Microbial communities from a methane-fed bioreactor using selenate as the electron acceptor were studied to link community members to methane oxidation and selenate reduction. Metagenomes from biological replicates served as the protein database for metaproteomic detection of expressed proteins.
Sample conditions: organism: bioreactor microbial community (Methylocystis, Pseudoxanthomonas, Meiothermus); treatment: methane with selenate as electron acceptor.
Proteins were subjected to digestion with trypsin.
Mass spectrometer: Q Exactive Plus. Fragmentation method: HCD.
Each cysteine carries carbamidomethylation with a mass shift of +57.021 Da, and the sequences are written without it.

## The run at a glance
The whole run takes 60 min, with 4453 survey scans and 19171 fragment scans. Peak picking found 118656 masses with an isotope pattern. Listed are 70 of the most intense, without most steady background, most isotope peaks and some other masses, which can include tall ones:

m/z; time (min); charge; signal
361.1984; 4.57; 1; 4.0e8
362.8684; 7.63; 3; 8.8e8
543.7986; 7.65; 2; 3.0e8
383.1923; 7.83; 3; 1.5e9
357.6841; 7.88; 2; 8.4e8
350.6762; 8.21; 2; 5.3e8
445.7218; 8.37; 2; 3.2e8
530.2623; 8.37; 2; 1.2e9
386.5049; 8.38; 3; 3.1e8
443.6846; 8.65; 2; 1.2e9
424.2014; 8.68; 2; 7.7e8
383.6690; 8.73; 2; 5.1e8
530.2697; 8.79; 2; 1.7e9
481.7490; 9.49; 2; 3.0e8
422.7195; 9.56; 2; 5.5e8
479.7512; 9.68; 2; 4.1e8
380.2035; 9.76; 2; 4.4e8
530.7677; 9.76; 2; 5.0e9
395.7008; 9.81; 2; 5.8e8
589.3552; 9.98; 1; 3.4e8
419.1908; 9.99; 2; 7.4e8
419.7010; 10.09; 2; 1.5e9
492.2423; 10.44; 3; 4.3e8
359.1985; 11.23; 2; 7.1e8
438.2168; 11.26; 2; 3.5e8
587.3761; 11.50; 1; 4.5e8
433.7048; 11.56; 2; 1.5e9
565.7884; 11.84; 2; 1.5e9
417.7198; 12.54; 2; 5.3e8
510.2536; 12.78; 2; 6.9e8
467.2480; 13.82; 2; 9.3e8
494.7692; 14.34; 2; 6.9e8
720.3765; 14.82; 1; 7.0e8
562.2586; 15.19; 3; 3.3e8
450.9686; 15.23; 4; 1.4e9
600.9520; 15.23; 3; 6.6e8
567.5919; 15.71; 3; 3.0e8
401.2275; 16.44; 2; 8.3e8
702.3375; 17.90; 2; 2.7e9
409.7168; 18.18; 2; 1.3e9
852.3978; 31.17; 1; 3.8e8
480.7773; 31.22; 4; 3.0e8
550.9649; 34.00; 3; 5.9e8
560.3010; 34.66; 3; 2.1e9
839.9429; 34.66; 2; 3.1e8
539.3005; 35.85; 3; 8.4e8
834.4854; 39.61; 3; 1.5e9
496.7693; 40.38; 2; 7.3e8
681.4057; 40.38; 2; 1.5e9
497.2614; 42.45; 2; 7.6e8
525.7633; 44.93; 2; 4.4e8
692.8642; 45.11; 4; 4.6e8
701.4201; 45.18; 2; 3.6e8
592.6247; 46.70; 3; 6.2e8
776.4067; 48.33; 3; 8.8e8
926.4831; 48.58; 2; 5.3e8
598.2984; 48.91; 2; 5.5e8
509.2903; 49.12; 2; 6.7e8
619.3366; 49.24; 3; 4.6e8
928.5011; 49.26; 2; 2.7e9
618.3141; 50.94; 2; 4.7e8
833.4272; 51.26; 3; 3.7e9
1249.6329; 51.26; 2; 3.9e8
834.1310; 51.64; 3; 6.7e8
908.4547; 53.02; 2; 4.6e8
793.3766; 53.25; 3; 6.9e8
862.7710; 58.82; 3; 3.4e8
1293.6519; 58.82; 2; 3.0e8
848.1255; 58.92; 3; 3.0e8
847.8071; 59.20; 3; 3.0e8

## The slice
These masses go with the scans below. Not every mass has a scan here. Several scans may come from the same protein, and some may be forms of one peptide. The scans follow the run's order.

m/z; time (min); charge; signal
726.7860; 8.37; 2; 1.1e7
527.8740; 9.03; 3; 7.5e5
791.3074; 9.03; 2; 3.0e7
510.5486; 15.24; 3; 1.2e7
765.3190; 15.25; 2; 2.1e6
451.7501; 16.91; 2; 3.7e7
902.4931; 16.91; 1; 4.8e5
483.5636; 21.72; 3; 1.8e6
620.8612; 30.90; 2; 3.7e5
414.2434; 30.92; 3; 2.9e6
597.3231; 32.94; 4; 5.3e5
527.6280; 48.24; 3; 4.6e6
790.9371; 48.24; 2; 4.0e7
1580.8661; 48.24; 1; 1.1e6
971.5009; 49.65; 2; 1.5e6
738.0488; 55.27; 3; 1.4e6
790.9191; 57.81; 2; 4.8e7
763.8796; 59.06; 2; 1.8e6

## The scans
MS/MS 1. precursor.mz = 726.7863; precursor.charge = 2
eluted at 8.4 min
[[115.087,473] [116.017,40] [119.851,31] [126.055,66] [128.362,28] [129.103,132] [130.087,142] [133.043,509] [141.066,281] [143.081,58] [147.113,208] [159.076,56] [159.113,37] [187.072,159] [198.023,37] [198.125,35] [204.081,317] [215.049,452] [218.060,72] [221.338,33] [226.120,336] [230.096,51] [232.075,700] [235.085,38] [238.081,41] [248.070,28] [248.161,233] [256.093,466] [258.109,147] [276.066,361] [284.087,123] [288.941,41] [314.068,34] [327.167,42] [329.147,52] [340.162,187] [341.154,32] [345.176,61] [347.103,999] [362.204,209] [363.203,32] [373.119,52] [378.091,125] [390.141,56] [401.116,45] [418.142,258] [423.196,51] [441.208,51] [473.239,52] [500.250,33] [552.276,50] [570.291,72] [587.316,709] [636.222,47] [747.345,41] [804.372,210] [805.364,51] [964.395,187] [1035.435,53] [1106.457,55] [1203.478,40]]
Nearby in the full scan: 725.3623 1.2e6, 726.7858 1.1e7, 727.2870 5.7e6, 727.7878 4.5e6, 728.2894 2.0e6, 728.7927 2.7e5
Top hit: ACDAACGCPQNTK, probability 99%
Protein: Uncharacterized protein (EHO51_14780, A0A3G8M7M2, Methylocystis rosea)
Explained peaks: y1 (147.113), y2 (248.161), y3 (362.204), y5 (587.316), y6 (747.345), y7 (804.372), y8 (964.395), y9 (1035.435), b2 (232.075), b3 (347.103), b4 (418.142), y1-H2O (129.103), y1-NH3 (130.087), y3-NH3 (345.176), y4-NH3 (473.239), y5-NH3 (570.291), y11-H2O (1203.478), a2 (204.081), int. AA-CO (115.087), int. AA (143.081), int. DA-CO (159.076), int. DA (187.072), int. PQ-CO (198.125), int. CG (218.060), int. PQ (226.120), int. CD-CO (248.070), int. DAA (258.109), int. CD (276.066), int. PQN (340.162), int. CGC (378.091), int. PQNT (441.208), Imm-C(cam) (133.043)

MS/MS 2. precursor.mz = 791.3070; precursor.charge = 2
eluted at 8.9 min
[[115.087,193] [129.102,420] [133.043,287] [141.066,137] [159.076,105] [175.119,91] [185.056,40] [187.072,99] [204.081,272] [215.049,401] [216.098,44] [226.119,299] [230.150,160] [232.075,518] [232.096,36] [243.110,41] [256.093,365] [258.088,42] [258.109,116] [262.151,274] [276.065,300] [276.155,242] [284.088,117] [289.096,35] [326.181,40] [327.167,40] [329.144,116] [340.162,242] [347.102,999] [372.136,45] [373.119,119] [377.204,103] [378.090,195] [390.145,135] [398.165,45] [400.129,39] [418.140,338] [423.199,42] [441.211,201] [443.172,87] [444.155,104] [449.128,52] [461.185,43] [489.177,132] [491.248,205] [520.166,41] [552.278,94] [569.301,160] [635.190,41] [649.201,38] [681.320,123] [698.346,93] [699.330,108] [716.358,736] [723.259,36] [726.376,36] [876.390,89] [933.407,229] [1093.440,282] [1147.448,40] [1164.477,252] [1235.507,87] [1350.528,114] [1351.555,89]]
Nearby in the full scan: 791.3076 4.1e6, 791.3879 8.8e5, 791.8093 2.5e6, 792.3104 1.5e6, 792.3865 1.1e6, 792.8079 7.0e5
Relative to scan 1, the neutral mass is about 129.04 Da heavier. Shared peaks include that scan's b2, b3 and b4. Shifted by that mass: that scan's y1 to 276.155 (y2 here), y2 to 377.204 (y3 here), y3 to 491.248 (y4 here), y5 to 716.358 (y6 here), y6 to 876.390 (y7 here).
Top hit: ACDAACGCPQNTKE, probability 99%
Protein: Uncharacterized protein (EHO51_14780, A0A3G8M7M2, Methylocystis rosea)
Explained peaks: y2 (276.155), y3 (377.204), y4 (491.248), y6 (716.358), y7 (876.390), y8 (933.407), y9 (1093.440), y10 (1164.477), y11 (1235.507), y12 (1350.528), b2 (232.075), b3 (347.102), b4 (418.140), b5 (489.177), b6 (649.201), y6-H2O (698.346), y6-NH3 (699.330), y10-NH3 (1147.448), b4-H2O (400.129), a2 (204.081), a4 (390.145), a5 (461.185), int. DA-CO (159.076), int. DA (187.072), int. NT (216.098), int. PQ (226.119), int. TK (230.150), int. QN (243.110), int. DAA (258.109), int. CD (276.065), int. ACG (289.096), int. PQN (340.162), int. CGC (378.090), int. PQNT (441.211), int. GCPQ (443.172), int. ACGC (449.128), int. PQNTK (569.301), Imm-C(cam) (133.043)

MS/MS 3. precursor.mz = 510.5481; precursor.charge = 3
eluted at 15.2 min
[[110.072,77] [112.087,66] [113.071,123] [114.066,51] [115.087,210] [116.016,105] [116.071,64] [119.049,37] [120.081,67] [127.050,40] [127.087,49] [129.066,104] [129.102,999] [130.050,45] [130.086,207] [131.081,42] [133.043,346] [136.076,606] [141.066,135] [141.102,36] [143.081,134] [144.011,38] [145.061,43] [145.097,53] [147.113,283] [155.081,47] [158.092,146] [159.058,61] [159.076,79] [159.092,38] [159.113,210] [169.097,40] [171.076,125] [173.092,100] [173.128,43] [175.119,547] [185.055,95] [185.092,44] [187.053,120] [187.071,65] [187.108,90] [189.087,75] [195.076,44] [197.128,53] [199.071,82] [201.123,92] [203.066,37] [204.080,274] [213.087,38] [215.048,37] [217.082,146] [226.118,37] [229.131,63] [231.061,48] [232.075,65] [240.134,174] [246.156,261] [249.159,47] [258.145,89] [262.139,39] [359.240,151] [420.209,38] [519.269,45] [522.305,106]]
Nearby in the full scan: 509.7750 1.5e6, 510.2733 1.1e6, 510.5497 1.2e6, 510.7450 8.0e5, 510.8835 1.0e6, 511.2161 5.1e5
Top hit: CAEKCDDEYLAR, probability 90%
Protein: Uncharacterized protein (EHO51_14780, A0A3G8M7M2, Methylocystis rosea)
Explained peaks: y1 (175.119), y2 (246.156), y3 (359.240), y4 (522.305), b2 (232.075), y1-NH3 (158.092), y2-NH3 (229.131), a1 (133.043), a2 (204.080), Imm-R-NH3 (112.087), Imm-Y (136.076)

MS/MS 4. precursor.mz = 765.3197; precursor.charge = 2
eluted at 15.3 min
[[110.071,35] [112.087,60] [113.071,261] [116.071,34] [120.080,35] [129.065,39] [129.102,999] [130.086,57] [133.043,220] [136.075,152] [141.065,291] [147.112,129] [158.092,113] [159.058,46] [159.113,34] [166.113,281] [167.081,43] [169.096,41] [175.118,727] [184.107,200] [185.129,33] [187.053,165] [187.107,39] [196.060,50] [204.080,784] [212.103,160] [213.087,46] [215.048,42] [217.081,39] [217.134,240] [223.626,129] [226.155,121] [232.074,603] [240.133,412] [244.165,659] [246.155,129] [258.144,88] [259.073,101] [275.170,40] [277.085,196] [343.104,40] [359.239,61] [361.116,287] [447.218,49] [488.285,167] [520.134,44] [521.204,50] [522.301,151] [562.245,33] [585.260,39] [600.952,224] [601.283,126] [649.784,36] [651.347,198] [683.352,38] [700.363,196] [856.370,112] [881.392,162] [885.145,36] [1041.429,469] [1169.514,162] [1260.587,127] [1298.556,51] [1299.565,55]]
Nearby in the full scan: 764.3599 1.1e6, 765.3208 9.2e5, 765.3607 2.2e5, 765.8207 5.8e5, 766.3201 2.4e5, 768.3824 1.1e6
The same neutral mass as scan 3, at another charge and at about the same time. Recurring here: scan 3's b2, y1, y2, y3 and y4.
Top hit: CAEKCDDEYLAR, probability 99%
Protein: Uncharacterized protein (EHO51_14780, A0A3G8M7M2, Methylocystis rosea)
Explained peaks: y1 (175.118), y2 (246.155), y3 (359.239), y4 (522.301), y5 (651.347), y7 (881.392), y8 (1041.429), y9 (1169.514), y9++ (585.260), y10 (1298.556), y10++ (649.784), b2 (232.074), b3 (361.116), y1-NH3 (158.092), b3-H2O (343.104), a1 (133.043), a2 (204.080), int. LA (185.129), int. EK-H2O (240.133), int. EK (258.144), int. CDDE (520.134), Imm-R-NH3 (112.087), Imm-Y (136.075), y10 isotope (1299.565)

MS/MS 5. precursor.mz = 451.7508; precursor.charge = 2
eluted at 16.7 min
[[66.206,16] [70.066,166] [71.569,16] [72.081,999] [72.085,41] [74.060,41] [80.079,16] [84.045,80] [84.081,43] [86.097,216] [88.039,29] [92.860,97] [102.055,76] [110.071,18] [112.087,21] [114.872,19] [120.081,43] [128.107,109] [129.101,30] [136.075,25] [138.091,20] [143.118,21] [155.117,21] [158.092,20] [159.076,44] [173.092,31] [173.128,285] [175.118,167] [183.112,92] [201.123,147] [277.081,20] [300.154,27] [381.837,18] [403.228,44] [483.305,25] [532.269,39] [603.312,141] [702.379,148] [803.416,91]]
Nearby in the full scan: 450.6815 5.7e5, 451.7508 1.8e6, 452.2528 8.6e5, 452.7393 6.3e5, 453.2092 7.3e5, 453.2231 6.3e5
Top hit: SLVEAVQ[Deamidated]R, probability 95%
Protein: NYN domain-containing protein (LMG27198_31260, A0A9W6LT91, Methylocystis echinoides)
Explained peaks: y1 (175.118), y3 (403.228), y5 (603.312), y6 (702.379), b2 (201.123), y1-NH3 (158.092), b2-H2O (183.112), a2 (173.128), int. VEA (300.154), Imm-V (72.081), Imm-E-H2O (84.045), Imm-L/I (86.097), Imm-E (102.055), Imm-R-NH3 (112.087)

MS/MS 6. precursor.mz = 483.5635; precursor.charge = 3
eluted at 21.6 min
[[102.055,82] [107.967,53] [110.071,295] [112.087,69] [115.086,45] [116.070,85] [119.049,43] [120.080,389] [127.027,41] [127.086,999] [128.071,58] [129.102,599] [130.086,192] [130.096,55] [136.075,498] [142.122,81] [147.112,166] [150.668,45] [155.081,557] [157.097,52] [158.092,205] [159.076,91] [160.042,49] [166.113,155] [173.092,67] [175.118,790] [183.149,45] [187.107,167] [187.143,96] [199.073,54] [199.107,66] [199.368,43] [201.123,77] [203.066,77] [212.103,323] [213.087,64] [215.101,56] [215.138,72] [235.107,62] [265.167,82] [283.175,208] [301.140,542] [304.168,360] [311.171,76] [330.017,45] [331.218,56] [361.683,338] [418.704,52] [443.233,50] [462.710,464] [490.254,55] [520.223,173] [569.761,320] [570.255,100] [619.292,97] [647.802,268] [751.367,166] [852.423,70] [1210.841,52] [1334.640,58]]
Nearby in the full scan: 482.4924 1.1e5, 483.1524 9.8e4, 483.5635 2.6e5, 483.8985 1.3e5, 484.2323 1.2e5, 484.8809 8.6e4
Top hit: GPAVTDADDFERR, probability 55%
Protein: Glutamate synthase [NADPH] large chain (LMG27198_20000, A0A9W6LRY4, Methylocystis echinoides), if the peptide is right
Explained peaks: y1 (175.118), y2 (331.218), y2++ (166.113), y4++ (304.168), y5++ (361.683), y11++ (647.802), b2 (155.081), y1-NH3 (158.092), y3-NH3 (443.233), a2 (127.086), Imm-E (102.055), Imm-R-NH3 (112.087), Imm-F (120.080)

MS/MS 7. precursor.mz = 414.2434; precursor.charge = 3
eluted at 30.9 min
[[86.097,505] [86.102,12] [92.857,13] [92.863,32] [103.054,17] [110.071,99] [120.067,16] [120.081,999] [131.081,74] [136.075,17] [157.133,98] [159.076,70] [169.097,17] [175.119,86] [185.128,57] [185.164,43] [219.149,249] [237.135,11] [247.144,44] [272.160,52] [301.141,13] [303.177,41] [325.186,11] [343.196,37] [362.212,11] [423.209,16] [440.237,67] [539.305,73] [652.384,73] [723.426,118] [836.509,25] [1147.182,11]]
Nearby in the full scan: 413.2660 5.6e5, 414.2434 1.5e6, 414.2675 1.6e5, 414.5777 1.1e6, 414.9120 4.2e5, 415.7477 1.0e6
Top hit: FVSAIALVHQR, probability 99%
Protein: Glutamate synthase [NADPH] large chain (LMG27198_20000, A0A9W6LRY4, Methylocystis echinoides)
Explained peaks: y1 (175.119), y2 (303.177), y3 (440.237), y4 (539.305), y5 (652.384), y6 (723.426), y6++ (362.212), y7 (836.509), b2 (247.144), y3-NH3 (423.209), a2 (219.149), int. SA-CO (131.081), int. AI-CO (157.133), int. SA (159.076), int. AI (185.128), int. VH (237.135), int. SAI (272.160), int. SAIA (343.196), Imm-L/I (86.097), Imm-H (110.071), Imm-F (120.081)

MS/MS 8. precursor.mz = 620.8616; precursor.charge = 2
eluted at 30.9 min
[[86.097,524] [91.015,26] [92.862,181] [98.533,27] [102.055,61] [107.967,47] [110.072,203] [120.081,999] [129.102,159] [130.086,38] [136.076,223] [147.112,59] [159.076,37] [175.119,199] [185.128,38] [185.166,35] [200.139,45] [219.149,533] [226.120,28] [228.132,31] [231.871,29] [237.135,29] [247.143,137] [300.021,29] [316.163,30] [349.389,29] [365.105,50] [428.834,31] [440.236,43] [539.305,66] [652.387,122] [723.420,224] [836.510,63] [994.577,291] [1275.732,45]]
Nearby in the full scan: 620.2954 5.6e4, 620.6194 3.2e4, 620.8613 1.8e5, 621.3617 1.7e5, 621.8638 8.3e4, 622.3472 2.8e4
The same neutral mass as scan 7, at another charge and at about the same time. Shared peaks include that scan's b2, y1, y3, y4, y5, y6 and y7.
Top hit: FVSAIALVHQR, probability 99%
Protein: Glutamate synthase [NADPH] large chain (LMG27198_20000, A0A9W6LRY4, Methylocystis echinoides)
Explained peaks: y1 (175.119), y3 (440.236), y4 (539.305), y5 (652.387), y6 (723.420), y7 (836.510), y9 (994.577), b2 (247.143), b3-H2O (316.163), a2 (219.149), int. SA (159.076), int. AI (185.128), int. VH (237.135), Imm-L/I (86.097), Imm-H (110.072), Imm-F (120.081)

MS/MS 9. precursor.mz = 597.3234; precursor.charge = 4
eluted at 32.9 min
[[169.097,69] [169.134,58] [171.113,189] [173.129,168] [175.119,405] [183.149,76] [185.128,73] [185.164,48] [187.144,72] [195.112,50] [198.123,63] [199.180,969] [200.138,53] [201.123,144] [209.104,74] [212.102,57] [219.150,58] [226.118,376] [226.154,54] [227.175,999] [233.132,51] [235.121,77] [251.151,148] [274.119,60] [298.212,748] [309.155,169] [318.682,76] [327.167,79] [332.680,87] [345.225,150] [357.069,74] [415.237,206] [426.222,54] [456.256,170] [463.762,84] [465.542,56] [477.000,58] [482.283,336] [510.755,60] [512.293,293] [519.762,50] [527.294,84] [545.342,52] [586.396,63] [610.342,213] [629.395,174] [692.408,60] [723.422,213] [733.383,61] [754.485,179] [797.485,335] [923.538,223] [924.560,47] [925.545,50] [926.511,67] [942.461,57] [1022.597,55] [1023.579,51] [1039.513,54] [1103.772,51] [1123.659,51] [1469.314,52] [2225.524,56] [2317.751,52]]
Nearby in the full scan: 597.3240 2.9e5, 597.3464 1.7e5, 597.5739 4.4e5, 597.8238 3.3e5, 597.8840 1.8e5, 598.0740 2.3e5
Top hit: IRGEAHSWTPQTVSLLQHAVR, probability 99%
Protein: a variant or close relative of Glutamate synthase [NADPH] large chain (LMG27198_20000, A0A9W6LRY4, Methylocystis echinoides)
Explained peaks: y1 (175.119), y3 (345.225), y4 (482.283), y5 (610.342), y6 (723.422), y8 (923.538), y10 (1123.659), b4 (456.256), b5 (527.294), b6++ (332.680), b9++ (519.762), y4-NH3++ (233.132), b9-H2O++ (510.755), int. TPQ-H2O (309.155), int. TPQ (327.167)

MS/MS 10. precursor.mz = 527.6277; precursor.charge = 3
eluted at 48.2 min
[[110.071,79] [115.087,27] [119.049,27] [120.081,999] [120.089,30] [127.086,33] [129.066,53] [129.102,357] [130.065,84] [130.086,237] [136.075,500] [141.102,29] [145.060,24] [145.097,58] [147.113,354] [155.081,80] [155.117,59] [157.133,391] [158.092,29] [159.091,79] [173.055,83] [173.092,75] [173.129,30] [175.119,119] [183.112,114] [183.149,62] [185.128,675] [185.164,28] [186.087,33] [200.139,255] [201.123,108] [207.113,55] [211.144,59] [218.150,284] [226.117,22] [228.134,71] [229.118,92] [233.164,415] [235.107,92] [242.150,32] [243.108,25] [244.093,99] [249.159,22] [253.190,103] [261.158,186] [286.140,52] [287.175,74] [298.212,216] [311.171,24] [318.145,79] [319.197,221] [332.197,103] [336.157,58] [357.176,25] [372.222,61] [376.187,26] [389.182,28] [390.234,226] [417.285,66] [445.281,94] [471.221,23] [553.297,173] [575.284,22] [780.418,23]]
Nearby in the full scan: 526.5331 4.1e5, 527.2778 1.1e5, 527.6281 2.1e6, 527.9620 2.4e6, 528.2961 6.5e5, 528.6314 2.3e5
Top hit: IALFIDGANLYATAK, probability 99%
Protein: NYN domain-containing protein (LMG27198_31260, A0A9W6LT91, Methylocystis echinoides)
Explained peaks: y1 (147.113), y2 (218.150), y3 (319.197), y4 (390.234), y5 (553.297), y7 (780.418), b2 (185.128), b3 (298.212), b4 (445.281), y1-H2O (129.102), y1-NH3 (130.086), y2-H2O (200.139), y2-NH3 (201.123), y4-H2O (372.222), a2 (157.133), a4 (417.285), int. GA (129.066), int. DG-CO (145.060), int. AT-CO (145.097), int. AT-H2O (155.081), int. AN-CO (158.092), int. DG (173.055), int. AT (173.092), int. AN (186.087), int. YA-CO (207.113), int. NL (228.134), int. ID (229.118), int. LF-CO (233.164), int. YA (235.107), int. GAN (243.108), int. DGA (244.093), int. LF (261.158), int. IDG (286.140), int. YAT-H2O (318.145), int. ALF (332.197), int. YAT (336.157), int. IDGA (357.176), int. FID (376.187), Imm-F (120.081), Imm-Y (136.075)

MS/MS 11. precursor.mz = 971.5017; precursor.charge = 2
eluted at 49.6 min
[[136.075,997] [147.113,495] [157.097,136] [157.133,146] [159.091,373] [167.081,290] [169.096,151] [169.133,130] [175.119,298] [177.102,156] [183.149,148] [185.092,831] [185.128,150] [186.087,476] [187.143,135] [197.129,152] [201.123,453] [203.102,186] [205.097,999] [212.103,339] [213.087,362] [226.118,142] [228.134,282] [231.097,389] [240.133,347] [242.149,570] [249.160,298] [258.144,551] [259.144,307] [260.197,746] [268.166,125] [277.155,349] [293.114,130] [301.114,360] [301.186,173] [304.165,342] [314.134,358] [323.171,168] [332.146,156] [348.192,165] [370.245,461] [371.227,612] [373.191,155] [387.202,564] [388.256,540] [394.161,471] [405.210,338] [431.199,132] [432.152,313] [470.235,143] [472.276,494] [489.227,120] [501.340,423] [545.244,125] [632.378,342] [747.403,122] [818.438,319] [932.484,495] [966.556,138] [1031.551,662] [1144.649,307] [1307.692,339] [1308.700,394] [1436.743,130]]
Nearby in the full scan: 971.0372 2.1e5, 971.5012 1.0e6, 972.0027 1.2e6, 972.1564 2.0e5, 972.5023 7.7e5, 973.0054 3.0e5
Top hit: FGVTTEYLVNADMIQIK, probability 99%
Protein: Glutamate synthase [NADPH] large chain (LMG27198_20000, A0A9W6LRY4, Methylocystis echinoides)
Explained peaks: y1 (147.113), y2 (260.197), y3 (388.256), y4 (501.340), y5 (632.378), y6 (747.403), y7 (818.438), y8 (932.484), y9 (1031.551), y10 (1144.649), y11 (1307.692), y12 (1436.743), b2 (205.097), b3 (304.165), b4 (405.210), y3-H2O (370.245), y3-NH3 (371.227), b4-H2O (387.202), a2 (177.102), int. GV (157.097), int. TT-H2O (185.092), int. NA (186.087), int. VT (201.123), int. TT (203.102), int. TE-H2O (213.087), int. TE (231.097), int. GVT-H2O (240.133), int. IQ (242.149), int. YL-CO (249.160), int. GVT (258.144), int. YL (277.155), int. EY (293.114), int. NAD (301.114), int. TTE-H2O (314.134), int. TTE (332.146), int. MIQ (373.191), int. TEY (394.161), int. NADM (432.152), Imm-Y (136.075), y11 isotope (1308.700)

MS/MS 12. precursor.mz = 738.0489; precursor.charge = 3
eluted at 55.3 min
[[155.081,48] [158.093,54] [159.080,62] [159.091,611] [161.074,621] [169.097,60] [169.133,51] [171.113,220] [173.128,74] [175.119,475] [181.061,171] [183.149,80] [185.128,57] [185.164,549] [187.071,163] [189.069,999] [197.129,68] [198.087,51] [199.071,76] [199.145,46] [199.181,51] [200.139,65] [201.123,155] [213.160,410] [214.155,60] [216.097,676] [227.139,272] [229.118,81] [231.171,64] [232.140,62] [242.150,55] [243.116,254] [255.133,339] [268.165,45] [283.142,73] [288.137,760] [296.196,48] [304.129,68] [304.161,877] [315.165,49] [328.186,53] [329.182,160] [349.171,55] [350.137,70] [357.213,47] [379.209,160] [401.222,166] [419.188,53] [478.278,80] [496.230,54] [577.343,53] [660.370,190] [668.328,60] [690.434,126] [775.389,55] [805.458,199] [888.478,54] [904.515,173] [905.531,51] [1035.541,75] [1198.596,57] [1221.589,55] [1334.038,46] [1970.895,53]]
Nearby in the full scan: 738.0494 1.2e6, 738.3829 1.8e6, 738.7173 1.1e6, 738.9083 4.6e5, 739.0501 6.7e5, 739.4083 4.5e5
Top hit: GMVLVSQLGEYFLDLKDER, probability 99%
Protein: a variant or close relative of Glutamate synthase [NADPH] large chain (LMG27198_20000, A0A9W6LRY4, Methylocystis echinoides)
Explained peaks: y1 (175.119), y2 (304.161), y3 (419.188), y5 (660.370), y6 (775.389), y7 (888.478), y8 (1035.541), b2 (189.069), b3 (288.137), b4 (401.222), y1-NH3 (158.093), a2 (161.074), int. VSQ (315.165), int. SQL (329.182), int. GEY (350.137), int. DLK (357.213)

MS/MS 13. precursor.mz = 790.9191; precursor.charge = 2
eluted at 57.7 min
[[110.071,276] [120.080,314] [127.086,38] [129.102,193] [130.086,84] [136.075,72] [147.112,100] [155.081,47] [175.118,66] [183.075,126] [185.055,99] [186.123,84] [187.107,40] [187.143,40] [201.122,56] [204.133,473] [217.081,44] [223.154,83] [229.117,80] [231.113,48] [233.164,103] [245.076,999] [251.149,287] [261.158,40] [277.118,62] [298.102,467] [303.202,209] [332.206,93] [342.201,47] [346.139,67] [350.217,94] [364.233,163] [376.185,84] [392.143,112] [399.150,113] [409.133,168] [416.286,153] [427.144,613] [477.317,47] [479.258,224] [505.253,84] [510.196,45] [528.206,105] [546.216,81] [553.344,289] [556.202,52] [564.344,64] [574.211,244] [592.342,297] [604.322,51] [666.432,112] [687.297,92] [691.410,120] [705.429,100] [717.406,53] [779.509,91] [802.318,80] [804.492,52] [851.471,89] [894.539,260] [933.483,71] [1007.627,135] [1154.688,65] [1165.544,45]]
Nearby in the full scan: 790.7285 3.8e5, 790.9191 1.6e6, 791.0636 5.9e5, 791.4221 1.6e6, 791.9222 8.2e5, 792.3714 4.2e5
Top hit: [Gln->pyro-Glu]-QADEFIDLIHLVGK, probability 99%
Protein: NYN domain-containing protein (LMG27198_31260, A0A9W6LT91, Methylocystis echinoides)
Explained peaks: y1 (147.112), y2 (204.133), y3 (303.202), y4 (416.286), y5 (553.344), y6 (666.432), y7 (779.509), y8 (894.539), y9 (1007.627), y10 (1154.688), b2 (183.075), b3 (298.102), b4 (427.144), b5 (574.211), b6 (687.297), b7 (802.318), b10 (1165.544), y1-H2O (129.102), y1-NH3 (130.086), y2-H2O (186.123), y2-NH3 (187.107), b4-H2O (409.133), b5-H2O (556.202), a2 (155.081), a4 (399.150), a5 (546.216), int. ID-CO (201.122), int. DE-CO (217.081), int. IH-CO (223.154), int. ID (229.117), int. FI-CO (233.164), int. DE (245.076), int. IH (251.149), int. FI (261.158), int. EF (277.118), int. IDL (342.201), int. HLV (350.217), int. LIH (364.233), int. FID (376.185), int. DEF (392.143), int. LIHL (477.317), int. DLIH (479.258), Imm-H (110.071), Imm-F (120.080)

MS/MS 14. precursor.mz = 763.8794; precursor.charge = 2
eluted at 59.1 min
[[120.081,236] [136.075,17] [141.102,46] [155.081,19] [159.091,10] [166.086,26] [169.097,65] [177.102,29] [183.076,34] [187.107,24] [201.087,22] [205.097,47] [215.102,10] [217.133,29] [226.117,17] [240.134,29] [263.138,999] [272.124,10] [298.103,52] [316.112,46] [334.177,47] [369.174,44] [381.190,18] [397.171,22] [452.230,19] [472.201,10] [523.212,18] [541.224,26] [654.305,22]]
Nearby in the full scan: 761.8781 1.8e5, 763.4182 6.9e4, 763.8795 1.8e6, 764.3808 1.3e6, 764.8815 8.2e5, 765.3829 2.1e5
Top hit: EADVGSILGFGFAPF, probability 90%
Protein: Enoyl-CoA hydratase (fadB_1, A0A9W6GX55, Methylocystis echinoides)
Explained peaks: y1 (166.086), y2 (263.138), y3 (334.177), b2 (201.087), b3 (316.112), b5 (472.201), b2-H2O (183.076), b3-H2O (298.103), b4-H2O (397.171), b6-H2O (541.224), b7-H2O (654.305), int. AP-CO (141.102), int. AP (169.097), int. GF-CO (177.102), int. DV-CO (187.107), int. GF (205.097), int. DV (215.102), int. DVG (272.124), Imm-F (120.081)

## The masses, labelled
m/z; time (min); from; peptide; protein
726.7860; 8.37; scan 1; ACDAACGCPQNTK; Uncharacterized protein (A0A3G8M7M2)
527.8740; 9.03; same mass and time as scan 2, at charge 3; ACDAACGCPQNTKE; Uncharacterized protein (A0A3G8M7M2)
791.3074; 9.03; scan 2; ACDAACGCPQNTKE; Uncharacterized protein (A0A3G8M7M2)
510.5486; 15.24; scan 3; CAEKCDDEYLAR; Uncharacterized protein (A0A3G8M7M2)
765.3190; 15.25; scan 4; CAEKCDDEYLAR; Uncharacterized protein (A0A3G8M7M2)
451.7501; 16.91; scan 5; SLVEAVQ[Deamidated]R; NYN domain-containing protein (A0A9W6LT91)
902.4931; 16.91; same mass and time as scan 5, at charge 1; SLVEAVQ[Deamidated]R; NYN domain-containing protein (A0A9W6LT91)
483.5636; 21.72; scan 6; GPAVTDADDFERR (uncertain); Glutamate synthase [NADPH] large chain (A0A9W6LRY4), if the peptide is right
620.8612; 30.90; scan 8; FVSAIALVHQR; Glutamate synthase [NADPH] large chain (A0A9W6LRY4)
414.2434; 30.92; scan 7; FVSAIALVHQR; Glutamate synthase [NADPH] large chain (A0A9W6LRY4)
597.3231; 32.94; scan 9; IRGEAHSWTPQTVSLLQHAVR; a variant or close relative of Glutamate synthase [NADPH] large chain (A0A9W6LRY4)
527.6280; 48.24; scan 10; IALFIDGANLYATAK; NYN domain-containing protein (A0A9W6LT91)
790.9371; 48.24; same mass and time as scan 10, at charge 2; IALFIDGANLYATAK; NYN domain-containing protein (A0A9W6LT91)
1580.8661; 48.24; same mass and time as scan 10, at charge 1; IALFIDGANLYATAK; NYN domain-containing protein (A0A9W6LT91)
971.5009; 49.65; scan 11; FGVTTEYLVNADMIQIK; Glutamate synthase [NADPH] large chain (A0A9W6LRY4)
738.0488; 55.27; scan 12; GMVLVSQLGEYFLDLKDER; a variant or close relative of Glutamate synthase [NADPH] large chain (A0A9W6LRY4)
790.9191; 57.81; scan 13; [Gln->pyro-Glu]-QADEFIDLIHLVGK; NYN domain-containing protein (A0A9W6LT91)
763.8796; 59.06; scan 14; EADVGSILGFGFAPF; Enoyl-CoA hydratase (A0A9W6GX55)

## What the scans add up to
- Scans 1, 2, 3 and 4: 3 peptides of Uncharacterized protein (EHO51_14780, A0A3G8M7M2, Methylocystis rosea). These scans cover residues 37-48 and 65-78 of its 79 residues.
- Scans 5, 10 and 13: 3 peptides of NYN domain-containing protein (LMG27198_31260, A0A9W6LT91, Methylocystis echinoides). These scans cover residues 7-21, 124-131 and 156-169 of its 205 residues.
- Scans 7, 8, 9, 11 and 12: 4 peptides of Glutamate synthase [NADPH] large chain (LMG27198_20000, A0A9W6LRY4, Methylocystis echinoides) or of its close relatives. Scan 6 may belong here too.